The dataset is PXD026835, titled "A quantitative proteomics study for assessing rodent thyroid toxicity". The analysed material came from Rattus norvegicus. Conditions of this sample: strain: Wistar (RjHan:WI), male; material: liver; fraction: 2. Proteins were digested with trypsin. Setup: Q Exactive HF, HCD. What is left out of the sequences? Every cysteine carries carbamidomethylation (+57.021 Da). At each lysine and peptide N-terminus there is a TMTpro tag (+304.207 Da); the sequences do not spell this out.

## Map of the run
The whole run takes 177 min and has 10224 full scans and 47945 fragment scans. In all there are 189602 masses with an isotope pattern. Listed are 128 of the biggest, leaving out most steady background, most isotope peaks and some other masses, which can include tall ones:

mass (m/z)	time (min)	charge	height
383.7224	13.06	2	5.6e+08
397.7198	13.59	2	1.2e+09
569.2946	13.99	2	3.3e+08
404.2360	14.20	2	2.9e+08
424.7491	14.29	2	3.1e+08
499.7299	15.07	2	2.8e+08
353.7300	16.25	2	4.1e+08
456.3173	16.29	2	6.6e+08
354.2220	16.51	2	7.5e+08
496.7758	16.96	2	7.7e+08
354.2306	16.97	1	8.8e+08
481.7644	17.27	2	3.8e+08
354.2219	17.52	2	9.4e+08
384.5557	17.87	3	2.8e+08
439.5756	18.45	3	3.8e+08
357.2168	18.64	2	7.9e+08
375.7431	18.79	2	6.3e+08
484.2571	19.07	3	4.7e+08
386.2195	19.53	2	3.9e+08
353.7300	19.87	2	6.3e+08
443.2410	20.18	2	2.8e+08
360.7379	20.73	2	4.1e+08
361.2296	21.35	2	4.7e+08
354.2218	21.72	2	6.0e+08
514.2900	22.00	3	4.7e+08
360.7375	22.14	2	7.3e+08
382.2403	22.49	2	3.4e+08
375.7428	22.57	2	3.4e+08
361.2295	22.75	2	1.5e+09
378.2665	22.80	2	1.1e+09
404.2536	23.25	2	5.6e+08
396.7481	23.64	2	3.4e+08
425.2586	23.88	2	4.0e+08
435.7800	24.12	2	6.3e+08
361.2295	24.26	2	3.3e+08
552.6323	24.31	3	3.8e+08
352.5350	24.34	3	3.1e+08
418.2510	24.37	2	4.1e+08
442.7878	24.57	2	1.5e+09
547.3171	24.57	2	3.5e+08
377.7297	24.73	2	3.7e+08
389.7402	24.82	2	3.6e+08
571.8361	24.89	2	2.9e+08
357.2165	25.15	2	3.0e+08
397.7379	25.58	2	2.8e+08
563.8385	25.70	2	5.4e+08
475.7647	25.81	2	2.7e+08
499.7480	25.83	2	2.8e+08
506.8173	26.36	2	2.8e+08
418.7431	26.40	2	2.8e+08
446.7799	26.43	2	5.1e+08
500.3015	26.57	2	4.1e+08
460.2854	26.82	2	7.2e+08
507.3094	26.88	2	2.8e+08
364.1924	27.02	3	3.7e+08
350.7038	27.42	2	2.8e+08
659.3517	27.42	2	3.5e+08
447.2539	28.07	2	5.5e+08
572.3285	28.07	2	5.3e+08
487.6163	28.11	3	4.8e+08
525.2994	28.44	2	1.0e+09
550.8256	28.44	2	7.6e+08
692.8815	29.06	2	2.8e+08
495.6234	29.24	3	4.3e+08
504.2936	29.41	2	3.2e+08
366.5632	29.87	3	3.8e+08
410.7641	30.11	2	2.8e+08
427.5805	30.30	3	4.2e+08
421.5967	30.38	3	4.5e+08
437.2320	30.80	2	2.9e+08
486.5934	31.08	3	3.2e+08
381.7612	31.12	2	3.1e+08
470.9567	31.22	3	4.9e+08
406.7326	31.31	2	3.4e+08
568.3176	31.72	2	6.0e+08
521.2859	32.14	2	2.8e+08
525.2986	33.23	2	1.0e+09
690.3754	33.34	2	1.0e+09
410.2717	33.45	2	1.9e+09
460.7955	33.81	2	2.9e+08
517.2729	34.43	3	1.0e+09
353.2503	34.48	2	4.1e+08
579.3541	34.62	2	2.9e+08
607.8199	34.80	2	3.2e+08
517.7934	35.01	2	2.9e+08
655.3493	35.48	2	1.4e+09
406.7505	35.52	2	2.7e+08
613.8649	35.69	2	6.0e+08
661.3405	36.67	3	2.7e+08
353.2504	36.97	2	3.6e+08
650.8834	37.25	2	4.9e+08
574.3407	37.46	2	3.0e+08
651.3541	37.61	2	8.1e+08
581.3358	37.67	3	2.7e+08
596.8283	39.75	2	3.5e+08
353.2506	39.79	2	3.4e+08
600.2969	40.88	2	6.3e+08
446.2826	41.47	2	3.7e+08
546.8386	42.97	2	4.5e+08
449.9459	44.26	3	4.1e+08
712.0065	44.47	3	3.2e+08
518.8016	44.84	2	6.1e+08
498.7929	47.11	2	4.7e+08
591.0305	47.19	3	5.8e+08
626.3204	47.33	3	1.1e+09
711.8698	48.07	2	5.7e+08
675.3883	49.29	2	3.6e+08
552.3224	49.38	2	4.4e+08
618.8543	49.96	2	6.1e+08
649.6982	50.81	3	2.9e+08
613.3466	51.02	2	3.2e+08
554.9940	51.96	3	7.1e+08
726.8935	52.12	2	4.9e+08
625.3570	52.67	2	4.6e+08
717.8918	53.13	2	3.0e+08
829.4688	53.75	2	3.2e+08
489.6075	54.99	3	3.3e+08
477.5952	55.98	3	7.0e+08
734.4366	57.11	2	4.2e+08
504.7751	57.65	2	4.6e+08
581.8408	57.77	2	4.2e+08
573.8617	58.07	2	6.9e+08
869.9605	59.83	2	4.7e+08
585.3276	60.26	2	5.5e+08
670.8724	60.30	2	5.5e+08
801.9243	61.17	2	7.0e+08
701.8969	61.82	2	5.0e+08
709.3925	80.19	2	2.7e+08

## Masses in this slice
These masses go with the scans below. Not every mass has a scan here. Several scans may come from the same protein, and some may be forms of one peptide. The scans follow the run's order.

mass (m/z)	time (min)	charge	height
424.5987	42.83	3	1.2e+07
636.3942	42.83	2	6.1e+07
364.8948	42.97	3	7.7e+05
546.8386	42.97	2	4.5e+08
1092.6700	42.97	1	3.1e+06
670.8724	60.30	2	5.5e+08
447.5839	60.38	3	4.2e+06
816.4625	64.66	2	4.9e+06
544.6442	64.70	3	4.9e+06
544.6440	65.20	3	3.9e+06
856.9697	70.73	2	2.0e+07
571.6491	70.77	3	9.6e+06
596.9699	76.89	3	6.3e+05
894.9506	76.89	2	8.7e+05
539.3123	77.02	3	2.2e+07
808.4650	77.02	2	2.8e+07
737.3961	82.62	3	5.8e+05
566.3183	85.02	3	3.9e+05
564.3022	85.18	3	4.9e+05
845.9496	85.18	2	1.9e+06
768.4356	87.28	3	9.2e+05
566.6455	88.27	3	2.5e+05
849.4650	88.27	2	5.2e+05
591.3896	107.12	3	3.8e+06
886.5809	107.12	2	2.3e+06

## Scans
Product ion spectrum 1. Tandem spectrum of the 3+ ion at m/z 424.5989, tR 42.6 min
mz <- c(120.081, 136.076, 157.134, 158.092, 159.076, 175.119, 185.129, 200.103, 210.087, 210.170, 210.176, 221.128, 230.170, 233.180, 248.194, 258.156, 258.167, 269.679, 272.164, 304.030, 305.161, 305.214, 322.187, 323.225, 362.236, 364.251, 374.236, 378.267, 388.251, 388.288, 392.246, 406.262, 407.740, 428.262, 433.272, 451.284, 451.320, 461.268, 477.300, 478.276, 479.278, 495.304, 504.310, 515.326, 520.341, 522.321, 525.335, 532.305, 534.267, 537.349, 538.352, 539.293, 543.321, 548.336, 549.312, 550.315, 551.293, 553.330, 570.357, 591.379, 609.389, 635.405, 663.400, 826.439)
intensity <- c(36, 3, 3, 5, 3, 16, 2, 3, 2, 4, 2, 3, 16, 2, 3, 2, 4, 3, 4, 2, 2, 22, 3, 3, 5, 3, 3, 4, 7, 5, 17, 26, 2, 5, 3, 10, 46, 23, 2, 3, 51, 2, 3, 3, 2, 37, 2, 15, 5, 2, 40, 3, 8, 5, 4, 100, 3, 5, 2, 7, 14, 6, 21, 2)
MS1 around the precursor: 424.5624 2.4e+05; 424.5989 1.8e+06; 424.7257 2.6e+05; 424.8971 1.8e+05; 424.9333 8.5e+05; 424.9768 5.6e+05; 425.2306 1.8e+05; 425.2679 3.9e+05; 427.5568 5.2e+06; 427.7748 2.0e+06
Matched peaks:
451.32  y1 +K
538.35  y2 +S
269.68  y2++
609.39  y3 +A
392.25  b1 +S
479.28  b2 +S
550.32  b3 +A
663.40  b4 +L
520.34  y2-H2O
591.38  y3-H2O
388.25  y5-H2O++
461.27  b2-H2O
532.31  b3-H2O
364.25  a1
451.28  a2
522.32  a3
635.41  a4
157.13  internal AL-CO
159.08  internal SA
185.13  internal AL
305.21  tag ion
Peptide call: SSALASK
Confidence: almost certain
Protein: Carbamoyl-phosphate synthase [ammonia], mitochondrial (Cps1, P07756)

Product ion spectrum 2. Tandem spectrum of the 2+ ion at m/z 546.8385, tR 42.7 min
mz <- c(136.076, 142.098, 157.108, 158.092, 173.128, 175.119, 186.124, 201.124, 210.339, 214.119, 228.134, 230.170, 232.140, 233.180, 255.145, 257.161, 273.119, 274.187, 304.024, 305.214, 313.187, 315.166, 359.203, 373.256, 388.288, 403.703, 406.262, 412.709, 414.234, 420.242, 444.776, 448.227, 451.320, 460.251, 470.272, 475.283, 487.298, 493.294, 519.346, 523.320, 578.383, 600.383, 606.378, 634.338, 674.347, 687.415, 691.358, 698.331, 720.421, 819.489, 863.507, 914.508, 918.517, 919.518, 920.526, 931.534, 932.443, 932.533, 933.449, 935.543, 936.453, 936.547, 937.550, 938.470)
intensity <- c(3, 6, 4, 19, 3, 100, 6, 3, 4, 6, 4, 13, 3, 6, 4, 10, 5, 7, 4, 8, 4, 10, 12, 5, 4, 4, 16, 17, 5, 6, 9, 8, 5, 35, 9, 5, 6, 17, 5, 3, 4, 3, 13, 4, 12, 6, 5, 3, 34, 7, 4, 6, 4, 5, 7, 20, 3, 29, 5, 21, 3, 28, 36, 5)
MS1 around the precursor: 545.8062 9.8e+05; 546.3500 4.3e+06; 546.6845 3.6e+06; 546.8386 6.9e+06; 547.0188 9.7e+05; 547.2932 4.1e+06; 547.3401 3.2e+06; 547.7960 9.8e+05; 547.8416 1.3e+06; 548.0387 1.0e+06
Matched peaks:
175.12  y1 +R
274.19  y2 +V
373.26  y3 +V
487.30  y4 +N
600.38  y5 +I
687.42  y6 +S
406.26  b1 +T
493.29  b2 +S
606.38  b3 +I
720.42  b4 +N
819.49  b5 +V
157.11  y1-H2O
158.09  y1-NH3
257.16  y2-NH3
470.27  y4-NH3
475.28  b2-H2O
578.38  a3
313.19  internal NVV
315.17  internal SIN
414.23  internal SINV
305.21  tag ion
Peptide call: TSINVVR
Confidence: almost certain
Protein: Carbamoyl-phosphate synthase [ammonia], mitochondrial (Cps1, P07756) (or a close relative)

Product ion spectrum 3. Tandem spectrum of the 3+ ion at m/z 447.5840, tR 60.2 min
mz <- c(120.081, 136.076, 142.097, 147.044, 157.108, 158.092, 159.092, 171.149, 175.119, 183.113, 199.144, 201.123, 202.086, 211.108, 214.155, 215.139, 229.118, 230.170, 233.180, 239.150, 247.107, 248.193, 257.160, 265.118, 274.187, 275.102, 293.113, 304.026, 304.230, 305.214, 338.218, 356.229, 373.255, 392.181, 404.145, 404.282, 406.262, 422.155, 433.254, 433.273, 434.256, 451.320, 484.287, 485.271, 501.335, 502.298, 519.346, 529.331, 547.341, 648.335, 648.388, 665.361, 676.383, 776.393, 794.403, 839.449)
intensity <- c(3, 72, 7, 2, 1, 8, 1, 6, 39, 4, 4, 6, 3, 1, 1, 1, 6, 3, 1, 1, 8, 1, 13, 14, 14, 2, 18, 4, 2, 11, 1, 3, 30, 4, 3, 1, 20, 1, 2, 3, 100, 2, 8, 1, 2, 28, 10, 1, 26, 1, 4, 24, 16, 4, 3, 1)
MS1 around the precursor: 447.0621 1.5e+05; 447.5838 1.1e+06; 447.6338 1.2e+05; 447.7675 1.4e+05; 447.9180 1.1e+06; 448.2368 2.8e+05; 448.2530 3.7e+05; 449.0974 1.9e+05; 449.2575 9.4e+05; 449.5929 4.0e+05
Matched peaks:
175.12  y1 +R
274.19  y2 +V
373.26  y3 +V
502.30  y4 +E
665.36  y5 +Y
794.40  y6 +E
434.26  b1 +E
547.34  b2 +I
676.38  b3 +E
839.45  b4 +Y
157.11  y1-H2O
158.09  y1-NH3
257.16  y2-NH3
356.23  y3-NH3
484.29  y4-H2O
485.27  y4-NH3
648.34  y5-NH3
776.39  y6-H2O
529.33  b2-H2O
406.26  a1
519.35  a2
648.39  a3
171.15  internal VV-CO
199.14  internal VV
201.12  internal EV-CO
211.11  internal EV-H2O
229.12  internal EV
265.12  internal EY-CO
275.10  internal EY-H2O
293.11  internal EY
392.18  internal YEV
404.15  internal EYE-H2O
422.16  internal EYE
136.08  imm Y
305.21  tag ion
Peptide call: EIEYEVVR
Confidence: almost certain
Protein: Carbamoyl-phosphate synthase [ammonia], mitochondrial (Cps1, P07756)

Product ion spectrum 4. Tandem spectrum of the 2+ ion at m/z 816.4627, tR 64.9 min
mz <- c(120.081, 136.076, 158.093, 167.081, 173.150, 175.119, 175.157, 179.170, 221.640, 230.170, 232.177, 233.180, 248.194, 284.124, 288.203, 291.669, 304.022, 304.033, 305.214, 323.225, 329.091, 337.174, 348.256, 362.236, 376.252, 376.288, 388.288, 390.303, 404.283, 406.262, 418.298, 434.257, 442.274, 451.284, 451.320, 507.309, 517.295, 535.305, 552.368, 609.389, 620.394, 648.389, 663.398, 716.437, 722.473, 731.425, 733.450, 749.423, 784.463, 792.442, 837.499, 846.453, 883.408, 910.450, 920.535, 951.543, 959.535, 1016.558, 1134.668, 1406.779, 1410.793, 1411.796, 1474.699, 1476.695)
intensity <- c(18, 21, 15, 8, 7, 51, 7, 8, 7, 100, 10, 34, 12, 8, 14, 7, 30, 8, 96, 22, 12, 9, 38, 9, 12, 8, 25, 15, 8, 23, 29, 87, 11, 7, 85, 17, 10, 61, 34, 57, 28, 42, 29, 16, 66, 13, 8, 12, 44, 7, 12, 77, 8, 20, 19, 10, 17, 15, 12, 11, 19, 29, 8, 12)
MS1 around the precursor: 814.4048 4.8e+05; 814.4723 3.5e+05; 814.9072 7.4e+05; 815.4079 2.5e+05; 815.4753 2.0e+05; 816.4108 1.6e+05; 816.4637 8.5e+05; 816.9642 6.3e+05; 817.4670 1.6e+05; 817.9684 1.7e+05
Matched peaks:
451.32  y1 +K
552.37  y2 +T
609.39  y3 +G
722.47  y4 +L
837.50  y5 +D
434.26  b1 +E
535.31  b2 +T
648.39  b3 +L
910.45  b5 +M(ox)D
920.54  y6-CH4SO
1134.67  y8-CH4SO
517.30  b2-H2O
731.43  b4-CH4SO
846.45  b5-CH4SO
959.54  b6-CH4SO
1016.56  b7-CH4SO
406.26  a1
507.31  a2
620.39  a3
784.46  parent-CH4SO++
305.21  tag ion
Peptide call: ETLM(ox)DLGTK
Confidence: almost certain
Protein: Carbamoyl-phosphate synthase [ammonia], mitochondrial (Cps1, P07756)

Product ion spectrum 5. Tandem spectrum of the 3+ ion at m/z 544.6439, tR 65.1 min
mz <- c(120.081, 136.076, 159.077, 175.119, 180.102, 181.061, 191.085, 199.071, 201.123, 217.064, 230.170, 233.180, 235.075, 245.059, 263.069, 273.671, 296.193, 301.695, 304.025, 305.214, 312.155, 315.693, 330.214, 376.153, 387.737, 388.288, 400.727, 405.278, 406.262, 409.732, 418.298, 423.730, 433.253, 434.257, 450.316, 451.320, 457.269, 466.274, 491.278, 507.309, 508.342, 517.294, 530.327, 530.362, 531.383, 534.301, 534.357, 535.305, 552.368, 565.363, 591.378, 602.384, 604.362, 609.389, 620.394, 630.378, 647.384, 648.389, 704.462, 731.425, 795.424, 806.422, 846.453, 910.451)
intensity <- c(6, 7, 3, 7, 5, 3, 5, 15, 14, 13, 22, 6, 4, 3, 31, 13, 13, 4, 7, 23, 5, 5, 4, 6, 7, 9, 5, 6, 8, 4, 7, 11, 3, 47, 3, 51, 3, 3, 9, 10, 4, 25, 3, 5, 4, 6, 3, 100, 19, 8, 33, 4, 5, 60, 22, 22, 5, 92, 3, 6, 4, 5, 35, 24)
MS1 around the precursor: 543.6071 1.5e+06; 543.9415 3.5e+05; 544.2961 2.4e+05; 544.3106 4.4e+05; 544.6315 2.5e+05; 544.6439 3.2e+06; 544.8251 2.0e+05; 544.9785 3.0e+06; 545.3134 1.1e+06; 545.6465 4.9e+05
The same neutral mass as scan 4, in a different charge state and at about the same time. Recurring here: that scan's b1, b2, b3, b5, y1, y2 and y3.
Matched peaks:
451.32  y1 +K
552.37  y2 +T
609.39  y3 +G
434.26  b1 +E
535.31  b2 +T
648.39  b3 +L
795.42  b4 +M(ox)
910.45  b5 +D
534.36  y2-H2O
591.38  y3-H2O
296.19  y3-H2O++
704.46  y4-H2O
517.29  b2-H2O
630.38  b3-H2O
731.43  b4-CH4SO
846.45  b5-CH4SO
406.26  a1
507.31  a2
620.39  a3
159.08  internal GT
235.08  internal M(ox)D-CO
263.07  internal M(ox)D
376.15  internal LM(ox)D
305.21  tag ion
Peptide call: ETLM(ox)DLGTK
Confidence: almost certain
Protein: Carbamoyl-phosphate synthase [ammonia], mitochondrial (Cps1, P07756)

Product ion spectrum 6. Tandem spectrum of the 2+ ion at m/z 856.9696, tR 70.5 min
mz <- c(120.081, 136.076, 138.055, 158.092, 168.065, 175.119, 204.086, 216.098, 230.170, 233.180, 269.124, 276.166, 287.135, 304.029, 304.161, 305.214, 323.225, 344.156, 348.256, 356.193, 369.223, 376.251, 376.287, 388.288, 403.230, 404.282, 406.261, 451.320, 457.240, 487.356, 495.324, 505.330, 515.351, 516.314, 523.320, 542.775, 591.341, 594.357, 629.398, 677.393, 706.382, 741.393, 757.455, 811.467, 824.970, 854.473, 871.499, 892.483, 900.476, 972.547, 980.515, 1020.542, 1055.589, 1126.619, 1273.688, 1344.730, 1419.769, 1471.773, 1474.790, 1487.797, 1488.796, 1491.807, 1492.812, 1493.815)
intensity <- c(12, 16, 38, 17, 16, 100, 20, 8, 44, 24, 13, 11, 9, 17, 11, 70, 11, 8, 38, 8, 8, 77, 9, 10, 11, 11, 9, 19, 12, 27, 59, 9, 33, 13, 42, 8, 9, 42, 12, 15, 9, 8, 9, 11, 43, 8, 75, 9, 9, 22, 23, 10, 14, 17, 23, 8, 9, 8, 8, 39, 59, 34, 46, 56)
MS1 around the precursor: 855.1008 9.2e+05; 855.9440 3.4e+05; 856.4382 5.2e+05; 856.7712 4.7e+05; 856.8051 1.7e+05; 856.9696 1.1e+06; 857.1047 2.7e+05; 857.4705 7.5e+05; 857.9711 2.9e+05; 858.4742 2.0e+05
Matched peaks:
175.12  y1 +R
304.16  y2 +E
403.23  y3 +V
516.31  y4 +L
629.40  y5 +I
757.46  y6 +Q
871.50  y7 +N
972.55  y8 +T
376.25  b1 +A
523.32  b2 +F
594.36  b3 +A
741.39  b4 +M(ox)
158.09  y1-NH3
287.14  y2-NH3
854.47  y7-NH3
1055.59  y9-CH4SO
1126.62  y10-CH4SO
1273.69  y11-CH4SO
677.39  b4-CH4SO
892.48  b6-CH4SO
1020.54  b7-CH4SO
348.26  a1
495.32  a2
824.97  parent-CH4SO++
344.16  internal TNQ
356.19  internal NQI
457.24  internal TNQI
120.08  imm F
305.21  tag ion
Peptide call: AFAM(ox)TNQILVER
Confidence: almost certain
Protein: Carbamoyl-phosphate synthase [ammonia], mitochondrial (Cps1, P07756)

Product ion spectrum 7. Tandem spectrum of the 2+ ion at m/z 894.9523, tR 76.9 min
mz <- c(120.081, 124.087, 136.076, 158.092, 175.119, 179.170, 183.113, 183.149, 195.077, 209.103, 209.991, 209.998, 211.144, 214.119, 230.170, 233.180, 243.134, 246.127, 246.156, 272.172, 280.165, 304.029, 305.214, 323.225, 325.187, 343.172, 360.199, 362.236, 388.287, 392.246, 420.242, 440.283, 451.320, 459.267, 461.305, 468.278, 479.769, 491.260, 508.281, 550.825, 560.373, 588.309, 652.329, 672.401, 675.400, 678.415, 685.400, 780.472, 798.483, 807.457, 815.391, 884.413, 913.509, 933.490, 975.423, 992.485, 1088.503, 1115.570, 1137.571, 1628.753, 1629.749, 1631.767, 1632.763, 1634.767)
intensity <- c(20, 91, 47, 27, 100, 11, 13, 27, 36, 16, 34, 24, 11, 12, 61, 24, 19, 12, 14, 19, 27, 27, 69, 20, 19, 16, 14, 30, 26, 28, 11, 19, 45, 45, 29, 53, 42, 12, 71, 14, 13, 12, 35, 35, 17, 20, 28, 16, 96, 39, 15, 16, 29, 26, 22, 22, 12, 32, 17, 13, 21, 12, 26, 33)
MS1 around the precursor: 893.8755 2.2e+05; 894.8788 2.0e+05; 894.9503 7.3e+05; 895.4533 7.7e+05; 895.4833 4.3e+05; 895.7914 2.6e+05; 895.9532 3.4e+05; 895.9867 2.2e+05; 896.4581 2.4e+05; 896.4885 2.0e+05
Matched peaks:
175.12  y1 +R
246.16  y2 +A
360.20  y3 +N
459.27  y4 +V
588.31  y5 +E
1137.57  y9
392.25  b1 +S
652.33  b3 +ME
815.39  b4 +Y
975.42  b5 +C
1088.50  b6 +I
158.09  y1-NH3
343.17  y3-NH3
136.08  imm Y
305.21  tag ion
Peptide call: SMEYCIIEVNAR
Confidence: almost certain
Protein: Carbamoyl-phosphate synthase [ammonia], mitochondrial (Cps1, P07756)

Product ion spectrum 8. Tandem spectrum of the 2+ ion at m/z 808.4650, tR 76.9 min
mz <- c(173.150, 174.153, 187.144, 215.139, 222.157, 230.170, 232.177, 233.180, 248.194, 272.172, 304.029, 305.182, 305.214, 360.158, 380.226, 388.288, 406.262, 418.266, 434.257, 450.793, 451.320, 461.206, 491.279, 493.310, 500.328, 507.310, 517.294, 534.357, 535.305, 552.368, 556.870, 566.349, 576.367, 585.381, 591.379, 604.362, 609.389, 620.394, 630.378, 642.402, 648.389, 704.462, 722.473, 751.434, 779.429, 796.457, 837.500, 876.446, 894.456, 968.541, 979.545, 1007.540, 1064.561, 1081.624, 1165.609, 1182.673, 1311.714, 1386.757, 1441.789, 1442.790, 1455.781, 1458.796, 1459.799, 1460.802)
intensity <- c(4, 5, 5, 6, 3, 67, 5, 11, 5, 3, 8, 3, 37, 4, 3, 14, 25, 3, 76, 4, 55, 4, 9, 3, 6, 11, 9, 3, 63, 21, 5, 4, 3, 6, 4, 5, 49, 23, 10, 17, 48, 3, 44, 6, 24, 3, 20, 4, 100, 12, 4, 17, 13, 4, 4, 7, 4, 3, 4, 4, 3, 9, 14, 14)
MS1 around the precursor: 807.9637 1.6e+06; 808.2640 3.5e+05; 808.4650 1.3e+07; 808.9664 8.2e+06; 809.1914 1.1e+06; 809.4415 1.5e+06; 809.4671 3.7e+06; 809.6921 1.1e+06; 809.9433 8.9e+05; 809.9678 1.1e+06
Relative to scan 5, this peptide measures about 15.99 Da lighter. Shared peaks include that scan's b1, b2, b3, y1, y2 and y3. Moved by the same mass: scan 5's b4 to 779.43, b5 to 894.46.
Matched peaks:
451.32  y1 +K
552.37  y2 +T
609.39  y3 +G
722.47  y4 +L
837.50  y5 +D
968.54  y6 +M
1081.62  y7 +L
1182.67  y8 +T
434.26  b1 +E
535.31  b2 +T
648.39  b3 +L
779.43  b4 +M
894.46  b5 +D
1007.54  b6 +L
1064.56  b7 +G
1165.61  b8 +T
534.36  y2-H2O
591.38  y3-H2O
704.46  y4-H2O
517.29  b2-H2O
630.38  b3-H2O
876.45  b5-H2O
406.26  a1
507.31  a2
620.39  a3
751.43  a4
979.55  a6
187.14  internal TL-CO
215.14  internal TL
360.16  internal LMD
461.21  internal TLMD
305.21  tag ion
Peptide call: ETLMDLGTK
Confidence: almost certain
Protein: Carbamoyl-phosphate synthase [ammonia], mitochondrial (Cps1, P07756)

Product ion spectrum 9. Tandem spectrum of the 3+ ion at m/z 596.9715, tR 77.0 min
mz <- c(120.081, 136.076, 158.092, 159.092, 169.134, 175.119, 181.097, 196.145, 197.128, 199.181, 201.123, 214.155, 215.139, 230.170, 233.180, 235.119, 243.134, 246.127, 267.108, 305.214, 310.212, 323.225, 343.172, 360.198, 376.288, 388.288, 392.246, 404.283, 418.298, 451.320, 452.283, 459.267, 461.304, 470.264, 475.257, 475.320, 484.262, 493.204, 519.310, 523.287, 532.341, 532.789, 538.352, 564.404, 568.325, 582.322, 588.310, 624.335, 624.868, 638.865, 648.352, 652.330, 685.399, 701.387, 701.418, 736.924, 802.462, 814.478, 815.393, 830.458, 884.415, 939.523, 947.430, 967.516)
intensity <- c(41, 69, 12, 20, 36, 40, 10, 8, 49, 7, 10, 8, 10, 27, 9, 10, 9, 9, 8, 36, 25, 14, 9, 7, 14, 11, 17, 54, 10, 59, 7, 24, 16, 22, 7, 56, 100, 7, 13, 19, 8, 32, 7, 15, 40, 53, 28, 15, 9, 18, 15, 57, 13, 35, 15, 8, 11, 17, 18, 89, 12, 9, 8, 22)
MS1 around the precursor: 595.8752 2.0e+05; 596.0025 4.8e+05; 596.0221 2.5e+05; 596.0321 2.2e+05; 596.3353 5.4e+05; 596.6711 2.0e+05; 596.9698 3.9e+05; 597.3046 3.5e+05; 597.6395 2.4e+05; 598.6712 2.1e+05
Same neutral mass as scan 7, at another charge and at about the same time. Recurring here: that scan's b1, b3, b4, y1, y3, y4 and y5.
Matched peaks:
175.12  y1 +R
360.20  y3 +NA
459.27  y4 +V
588.31  y5 +E
701.39  y6 +I
814.48  y7 +I
392.25  b1 +S
523.29  b2 +M
652.33  b3 +E
815.39  b4 +Y
158.09  y1-NH3
343.17  y3-NH3
624.34  a3
136.08  imm Y
305.21  tag ion
Peptide call: SMEYCIIEVNAR
Confidence: almost certain
Protein: Carbamoyl-phosphate synthase [ammonia], mitochondrial (Cps1, P07756)

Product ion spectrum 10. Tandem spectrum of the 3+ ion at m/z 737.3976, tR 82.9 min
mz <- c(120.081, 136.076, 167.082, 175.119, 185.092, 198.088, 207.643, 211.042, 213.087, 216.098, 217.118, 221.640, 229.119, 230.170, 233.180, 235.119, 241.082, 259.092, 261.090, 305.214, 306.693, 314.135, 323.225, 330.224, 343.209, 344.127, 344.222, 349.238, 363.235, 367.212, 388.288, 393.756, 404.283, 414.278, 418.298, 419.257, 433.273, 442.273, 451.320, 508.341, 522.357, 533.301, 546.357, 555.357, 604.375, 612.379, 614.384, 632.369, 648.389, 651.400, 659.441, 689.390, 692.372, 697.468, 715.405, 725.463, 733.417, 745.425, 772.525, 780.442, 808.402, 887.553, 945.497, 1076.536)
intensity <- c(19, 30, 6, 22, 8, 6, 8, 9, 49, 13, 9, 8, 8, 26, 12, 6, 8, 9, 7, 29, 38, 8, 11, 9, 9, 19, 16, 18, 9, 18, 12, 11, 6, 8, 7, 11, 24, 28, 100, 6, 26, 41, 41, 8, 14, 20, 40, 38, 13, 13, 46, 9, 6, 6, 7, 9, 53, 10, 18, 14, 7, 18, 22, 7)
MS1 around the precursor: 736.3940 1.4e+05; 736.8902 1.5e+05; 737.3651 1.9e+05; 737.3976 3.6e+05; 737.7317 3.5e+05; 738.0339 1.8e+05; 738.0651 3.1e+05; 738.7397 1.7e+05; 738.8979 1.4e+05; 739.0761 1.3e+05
Matched peaks: -
Peptide call: none found

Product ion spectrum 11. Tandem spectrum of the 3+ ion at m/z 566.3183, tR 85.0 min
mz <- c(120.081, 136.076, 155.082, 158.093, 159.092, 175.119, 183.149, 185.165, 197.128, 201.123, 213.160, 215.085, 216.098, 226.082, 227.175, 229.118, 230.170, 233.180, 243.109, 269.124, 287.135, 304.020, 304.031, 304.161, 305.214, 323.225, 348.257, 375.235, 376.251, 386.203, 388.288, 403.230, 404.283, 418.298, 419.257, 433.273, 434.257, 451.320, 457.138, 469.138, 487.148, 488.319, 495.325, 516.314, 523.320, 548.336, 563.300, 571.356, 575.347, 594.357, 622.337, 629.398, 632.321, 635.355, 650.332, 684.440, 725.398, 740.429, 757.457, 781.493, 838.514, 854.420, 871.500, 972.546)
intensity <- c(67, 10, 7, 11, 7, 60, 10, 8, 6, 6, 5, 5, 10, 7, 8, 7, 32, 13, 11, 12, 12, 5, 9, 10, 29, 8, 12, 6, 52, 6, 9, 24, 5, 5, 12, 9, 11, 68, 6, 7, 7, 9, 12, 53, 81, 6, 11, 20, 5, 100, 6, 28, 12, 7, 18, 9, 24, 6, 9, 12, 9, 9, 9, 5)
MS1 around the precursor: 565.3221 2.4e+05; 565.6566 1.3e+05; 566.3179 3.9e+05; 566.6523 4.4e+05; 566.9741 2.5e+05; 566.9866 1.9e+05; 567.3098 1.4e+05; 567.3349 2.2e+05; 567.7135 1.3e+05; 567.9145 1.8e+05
Compared with scan 6, this peptide measures about 15.99 Da lighter. The peaks in common include that scan's y1, y2, y3, y4, y5, y6, y7 and y8. Shifted by that mass: that scan's b4 to 725.40.
Matched peaks:
175.12  y1 +R
304.16  y2 +E
403.23  y3 +V
516.31  y4 +L
629.40  y5 +I
757.46  y6 +Q
871.50  y7 +N
972.55  y8 +T
376.25  b1 +A
523.32  b2 +F
594.36  b3 +A
725.40  b4 +M
158.09  y1-NH3
287.14  y2-NH3
386.20  y3-NH3
740.43  y6-NH3
348.26  a1
495.33  a2
185.17  internal LV-CO
201.12  internal VE-CO
213.16  internal LV
216.10  internal TN
227.18  internal IL
229.12  internal VE
243.11  internal NQ
120.08  imm F
305.21  tag ion
Peptide call: AFAMTNQILVER
Confidence: almost certain
Protein: Carbamoyl-phosphate synthase [ammonia], mitochondrial (Cps1, P07756)

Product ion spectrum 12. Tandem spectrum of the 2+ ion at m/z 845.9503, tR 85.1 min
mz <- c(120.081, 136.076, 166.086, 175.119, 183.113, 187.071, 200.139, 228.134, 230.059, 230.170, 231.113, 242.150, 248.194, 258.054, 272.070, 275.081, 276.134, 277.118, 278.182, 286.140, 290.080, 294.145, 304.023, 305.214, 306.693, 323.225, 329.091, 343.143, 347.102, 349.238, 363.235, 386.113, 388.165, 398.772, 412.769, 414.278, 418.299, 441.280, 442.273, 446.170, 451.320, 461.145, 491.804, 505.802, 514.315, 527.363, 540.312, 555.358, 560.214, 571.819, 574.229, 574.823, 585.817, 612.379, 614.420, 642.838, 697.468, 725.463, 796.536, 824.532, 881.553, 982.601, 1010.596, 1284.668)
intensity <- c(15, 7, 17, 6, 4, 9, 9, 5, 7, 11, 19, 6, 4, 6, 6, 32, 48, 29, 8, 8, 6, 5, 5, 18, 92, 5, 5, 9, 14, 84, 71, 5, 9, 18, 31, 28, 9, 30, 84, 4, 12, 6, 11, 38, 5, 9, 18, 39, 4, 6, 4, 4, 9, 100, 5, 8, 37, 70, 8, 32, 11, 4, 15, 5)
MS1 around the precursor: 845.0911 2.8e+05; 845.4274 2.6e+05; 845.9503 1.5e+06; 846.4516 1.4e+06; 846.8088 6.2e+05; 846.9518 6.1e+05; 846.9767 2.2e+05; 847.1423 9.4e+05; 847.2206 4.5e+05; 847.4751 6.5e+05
Matched peaks:
166.09  y1 +F
294.15  y2 +Q
442.27  b1 +H
555.36  b2 +L
612.38  b3 +G
725.46  b4 +I
824.53  b5 +V
881.55  b6 +G
441.28  b6++
1010.60  b7 +E
505.80  b7++
585.82  b8++ +C
1284.67  b9 +N
642.84  b9++
276.13  y2-H2O
277.12  y2-NH3
414.28  a1
527.36  a2
697.47  a4
796.54  a5
982.60  a7
187.07  internal GE
200.14  internal NI-CO
228.13  internal NI
242.15  internal IQ
272.07  internal EC-H2O
275.08  internal CN
286.14  internal VGE
290.08  internal EC
329.09  internal GEC-H2O
347.10  internal GEC
388.17  internal CNI
446.17  internal VGEC
461.15  internal GECN
120.08  imm F
305.21  tag ion
Peptide call: HLGIVGECNIQF
Confidence: almost certain
Protein: Carbamoyl-phosphate synthase [ammonia], mitochondrial (Cps1, P07756)

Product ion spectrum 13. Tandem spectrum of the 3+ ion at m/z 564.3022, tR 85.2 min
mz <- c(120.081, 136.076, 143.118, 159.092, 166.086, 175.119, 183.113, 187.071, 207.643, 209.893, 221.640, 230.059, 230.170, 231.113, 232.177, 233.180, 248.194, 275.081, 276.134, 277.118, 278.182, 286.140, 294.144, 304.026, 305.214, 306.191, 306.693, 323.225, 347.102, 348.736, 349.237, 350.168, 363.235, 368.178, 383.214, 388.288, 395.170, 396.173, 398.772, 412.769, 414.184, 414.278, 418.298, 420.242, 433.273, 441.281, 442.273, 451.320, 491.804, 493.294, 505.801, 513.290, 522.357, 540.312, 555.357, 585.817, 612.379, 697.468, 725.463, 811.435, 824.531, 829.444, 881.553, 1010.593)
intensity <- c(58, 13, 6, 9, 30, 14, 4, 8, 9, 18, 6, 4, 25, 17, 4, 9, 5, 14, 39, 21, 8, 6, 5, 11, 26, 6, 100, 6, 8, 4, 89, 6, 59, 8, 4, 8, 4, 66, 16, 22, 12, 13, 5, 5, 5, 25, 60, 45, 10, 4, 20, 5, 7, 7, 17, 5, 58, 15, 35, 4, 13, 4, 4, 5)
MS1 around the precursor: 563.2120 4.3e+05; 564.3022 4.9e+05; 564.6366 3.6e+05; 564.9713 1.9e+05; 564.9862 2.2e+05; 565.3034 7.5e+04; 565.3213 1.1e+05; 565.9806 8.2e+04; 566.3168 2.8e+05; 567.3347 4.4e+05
Same neutral mass as scan 12, in a different charge state and at about the same time. Shared peaks include that scan's b5, b6, b6++, b7, b7++, b8++, y1 and y2.
Matched peaks:
166.09  y1 +F
294.14  y2 +Q
442.27  b1 +H
221.64  b1++
555.36  b2 +L
278.18  b2++
612.38  b3 +G
306.69  b3++
725.46  b4 +I
363.24  b4++
824.53  b5 +V
412.77  b5++
881.55  b6 +G
441.28  b6++
1010.59  b7 +E
505.80  b7++
585.82  b8++ +C
276.13  y2-H2O
277.12  y2-NH3
414.28  a1
697.47  a4
187.07  internal GE
275.08  internal CN
286.14  internal VGE
347.10  internal GEC
120.08  imm F
305.21  tag ion
Peptide call: HLGIVGECNIQF
Confidence: almost certain
Protein: Carbamoyl-phosphate synthase [ammonia], mitochondrial (Cps1, P07756)

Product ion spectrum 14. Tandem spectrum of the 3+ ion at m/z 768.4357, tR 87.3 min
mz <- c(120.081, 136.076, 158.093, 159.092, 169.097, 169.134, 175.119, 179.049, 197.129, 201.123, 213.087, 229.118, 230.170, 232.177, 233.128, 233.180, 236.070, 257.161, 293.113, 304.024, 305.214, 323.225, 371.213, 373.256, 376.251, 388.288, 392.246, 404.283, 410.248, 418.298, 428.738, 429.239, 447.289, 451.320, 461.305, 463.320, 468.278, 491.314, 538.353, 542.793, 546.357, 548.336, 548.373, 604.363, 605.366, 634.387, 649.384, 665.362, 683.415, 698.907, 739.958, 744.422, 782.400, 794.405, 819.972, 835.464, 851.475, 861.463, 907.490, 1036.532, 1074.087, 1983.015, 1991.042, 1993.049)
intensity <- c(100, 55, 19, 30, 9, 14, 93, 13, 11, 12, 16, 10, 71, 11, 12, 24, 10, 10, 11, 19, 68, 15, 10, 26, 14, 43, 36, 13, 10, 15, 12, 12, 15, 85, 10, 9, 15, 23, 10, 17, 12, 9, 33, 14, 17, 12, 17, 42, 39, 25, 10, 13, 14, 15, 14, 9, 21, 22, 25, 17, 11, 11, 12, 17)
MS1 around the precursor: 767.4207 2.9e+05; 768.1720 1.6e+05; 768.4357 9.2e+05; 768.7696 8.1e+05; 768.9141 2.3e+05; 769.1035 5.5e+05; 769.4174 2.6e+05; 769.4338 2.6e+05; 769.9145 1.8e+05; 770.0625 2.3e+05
Against scan 3, the neutral mass is about 962.56 Da heavier. Recurring here: that scan's y1, y3, y5 and y6.
Matched peaks:
175.12  y1 +R
373.26  y3 +VV
665.36  y5 +YE
794.41  y6 +E
907.49  y7 +I
1036.53  y8 +E
392.25  b1 +S
491.31  b2 +V
649.38  b4 +TG
835.46  b5 +W
634.39  b6++ +K
698.91  b7++ +E
819.97  b9++ +IE
158.09  y1-NH3
257.16  y2-NH3
463.32  a2
136.08  imm Y
159.09  imm W
305.21  tag ion
Peptide call: SVTGWKEIEYEVVR
Confidence: almost certain
Protein: Carbamoyl-phosphate synthase [ammonia], mitochondrial (Cps1, P07756)

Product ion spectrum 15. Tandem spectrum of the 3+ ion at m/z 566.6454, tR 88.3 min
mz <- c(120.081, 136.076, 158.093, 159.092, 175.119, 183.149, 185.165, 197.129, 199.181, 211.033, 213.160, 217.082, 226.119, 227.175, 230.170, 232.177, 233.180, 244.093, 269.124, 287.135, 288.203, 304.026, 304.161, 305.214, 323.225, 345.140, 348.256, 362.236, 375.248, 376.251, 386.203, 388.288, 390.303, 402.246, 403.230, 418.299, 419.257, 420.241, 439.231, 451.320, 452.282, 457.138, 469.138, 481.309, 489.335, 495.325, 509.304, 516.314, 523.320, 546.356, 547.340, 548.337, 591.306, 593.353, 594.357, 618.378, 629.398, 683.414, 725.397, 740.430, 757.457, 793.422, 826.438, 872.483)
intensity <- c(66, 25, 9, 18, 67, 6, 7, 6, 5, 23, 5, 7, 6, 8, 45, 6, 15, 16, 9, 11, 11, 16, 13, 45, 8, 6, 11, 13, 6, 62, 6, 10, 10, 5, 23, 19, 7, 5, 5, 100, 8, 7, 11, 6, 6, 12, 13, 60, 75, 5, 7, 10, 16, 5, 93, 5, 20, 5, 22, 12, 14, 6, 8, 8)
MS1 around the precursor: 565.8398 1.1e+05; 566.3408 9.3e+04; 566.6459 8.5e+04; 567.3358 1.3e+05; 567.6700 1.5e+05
Against scan 11, the neutral mass is about 0.98 Da heavier. Shared peaks include that scan's b3, b4, y1, y2, y3, y4, y5 and y6. Shifted by that mass: scan 11's y7 to 872.48.
Matched peaks:
175.12  y1 +R
304.16  y2 +E
403.23  y3 +V
516.31  y4 +L
629.40  y5 +I
757.46  y6 +Q
872.48  y7 +N(deam)
376.25  b1 +A
523.32  b2 +F
594.36  b3 +A
725.40  b4 +M
826.44  b5 +T
158.09  y1-NH3
287.14  y2-NH3
386.20  y3-NH3
740.43  y6-NH3
348.26  a1
495.33  a2
185.17  internal LV-CO
199.18  internal IL-CO
213.16  internal LV
217.08  internal TN(deam)
227.18  internal IL
244.09  internal N(deam)Q
345.14  internal TN(deam)Q
120.08  imm F
305.21  tag ion
Peptide call: AFAMTN(deam)QILVER
Confidence: almost certain
Protein: Carbamoyl-phosphate synthase [ammonia], mitochondrial (Cps1, P07756)

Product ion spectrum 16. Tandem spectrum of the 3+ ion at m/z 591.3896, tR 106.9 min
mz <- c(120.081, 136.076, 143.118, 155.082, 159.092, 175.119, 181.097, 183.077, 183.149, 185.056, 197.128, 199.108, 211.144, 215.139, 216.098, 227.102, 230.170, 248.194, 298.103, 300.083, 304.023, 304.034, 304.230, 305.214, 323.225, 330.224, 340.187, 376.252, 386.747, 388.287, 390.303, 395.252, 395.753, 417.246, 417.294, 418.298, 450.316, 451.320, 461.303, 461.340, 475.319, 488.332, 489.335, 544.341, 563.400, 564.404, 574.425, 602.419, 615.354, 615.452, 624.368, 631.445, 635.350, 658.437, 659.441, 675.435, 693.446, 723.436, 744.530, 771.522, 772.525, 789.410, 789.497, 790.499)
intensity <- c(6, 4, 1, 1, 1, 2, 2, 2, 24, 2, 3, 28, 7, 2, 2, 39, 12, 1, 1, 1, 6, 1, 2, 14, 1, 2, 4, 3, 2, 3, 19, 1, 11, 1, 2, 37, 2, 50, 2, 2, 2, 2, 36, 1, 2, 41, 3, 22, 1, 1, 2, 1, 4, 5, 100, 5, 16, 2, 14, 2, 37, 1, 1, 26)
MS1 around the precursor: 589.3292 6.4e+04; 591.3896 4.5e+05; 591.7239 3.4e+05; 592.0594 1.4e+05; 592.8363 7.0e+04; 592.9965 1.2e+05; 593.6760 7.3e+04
Matched peaks:
451.32  y1 +K
564.40  y2 +I
693.45  y3 +E
790.50  y4 +P
395.75  y4++
418.30  b1 +I
489.34  b2 +A
602.42  b3 +L
659.44  b4 +G
772.53  b5 +I
675.44  y3-H2O
386.75  y4-H2O++
390.30  a1
461.34  a2
574.43  a3
631.45  a4
744.53  a5
183.15  internal IP-CO
199.11  internal PE-CO
211.14  internal IP
227.10  internal PE
340.19  internal LPE
305.21  tag ion
Peptide call: IALGIPLPEIK
Confidence: almost certain
Protein: Carbamoyl-phosphate synthase [ammonia], mitochondrial (Cps1, P07756)

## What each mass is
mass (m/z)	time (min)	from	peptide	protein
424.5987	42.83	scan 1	SSALASK	Cps1
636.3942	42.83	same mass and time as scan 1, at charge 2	SSALASK	Cps1
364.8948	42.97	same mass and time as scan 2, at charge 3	TSINVVR	Cps1 (or a close relative)
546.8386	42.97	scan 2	TSINVVR	Cps1 (or a close relative)
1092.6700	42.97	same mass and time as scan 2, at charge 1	TSINVVR	Cps1 (or a close relative)
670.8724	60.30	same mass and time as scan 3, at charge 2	EIEYEVVR	Cps1
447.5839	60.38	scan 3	EIEYEVVR	Cps1
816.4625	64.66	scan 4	ETLM(ox)DLGTK	Cps1
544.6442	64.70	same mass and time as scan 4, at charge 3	ETLM(ox)DLGTK	Cps1
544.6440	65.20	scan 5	ETLM(ox)DLGTK	Cps1
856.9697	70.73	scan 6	AFAM(ox)TNQILVER	Cps1
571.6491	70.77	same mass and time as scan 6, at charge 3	AFAM(ox)TNQILVER	Cps1
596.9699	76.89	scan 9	SMEYCIIEVNAR	Cps1
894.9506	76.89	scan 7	SMEYCIIEVNAR	Cps1
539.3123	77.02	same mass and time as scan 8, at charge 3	ETLMDLGTK	Cps1
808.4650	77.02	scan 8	ETLMDLGTK	Cps1
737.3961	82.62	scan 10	no label	-
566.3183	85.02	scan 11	AFAMTNQILVER	Cps1
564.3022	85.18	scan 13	HLGIVGECNIQF	Cps1
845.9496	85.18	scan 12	HLGIVGECNIQF	Cps1
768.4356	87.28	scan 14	SVTGWKEIEYEVVR	Cps1
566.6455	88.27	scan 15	AFAMTN(deam)QILVER	Cps1
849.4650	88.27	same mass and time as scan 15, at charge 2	AFAMTN(deam)QILVER	Cps1
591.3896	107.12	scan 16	IALGIPLPEIK	Cps1
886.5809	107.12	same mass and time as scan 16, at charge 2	IALGIPLPEIK	Cps1

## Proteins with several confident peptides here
- Scans 1, 2, 3, 4, 5, 6, 7, 8, 9, 11, 12, 13, 14, 15 and 16: 9 peptides of Carbamoyl-phosphate synthase [ammonia], mitochondrial (Cps1, P07756). These scans cover residues 604-638, 683-701, 707-718, 722-728 and 741-751 of its 1500 residues. 1 of the peptides could also come from a close relative.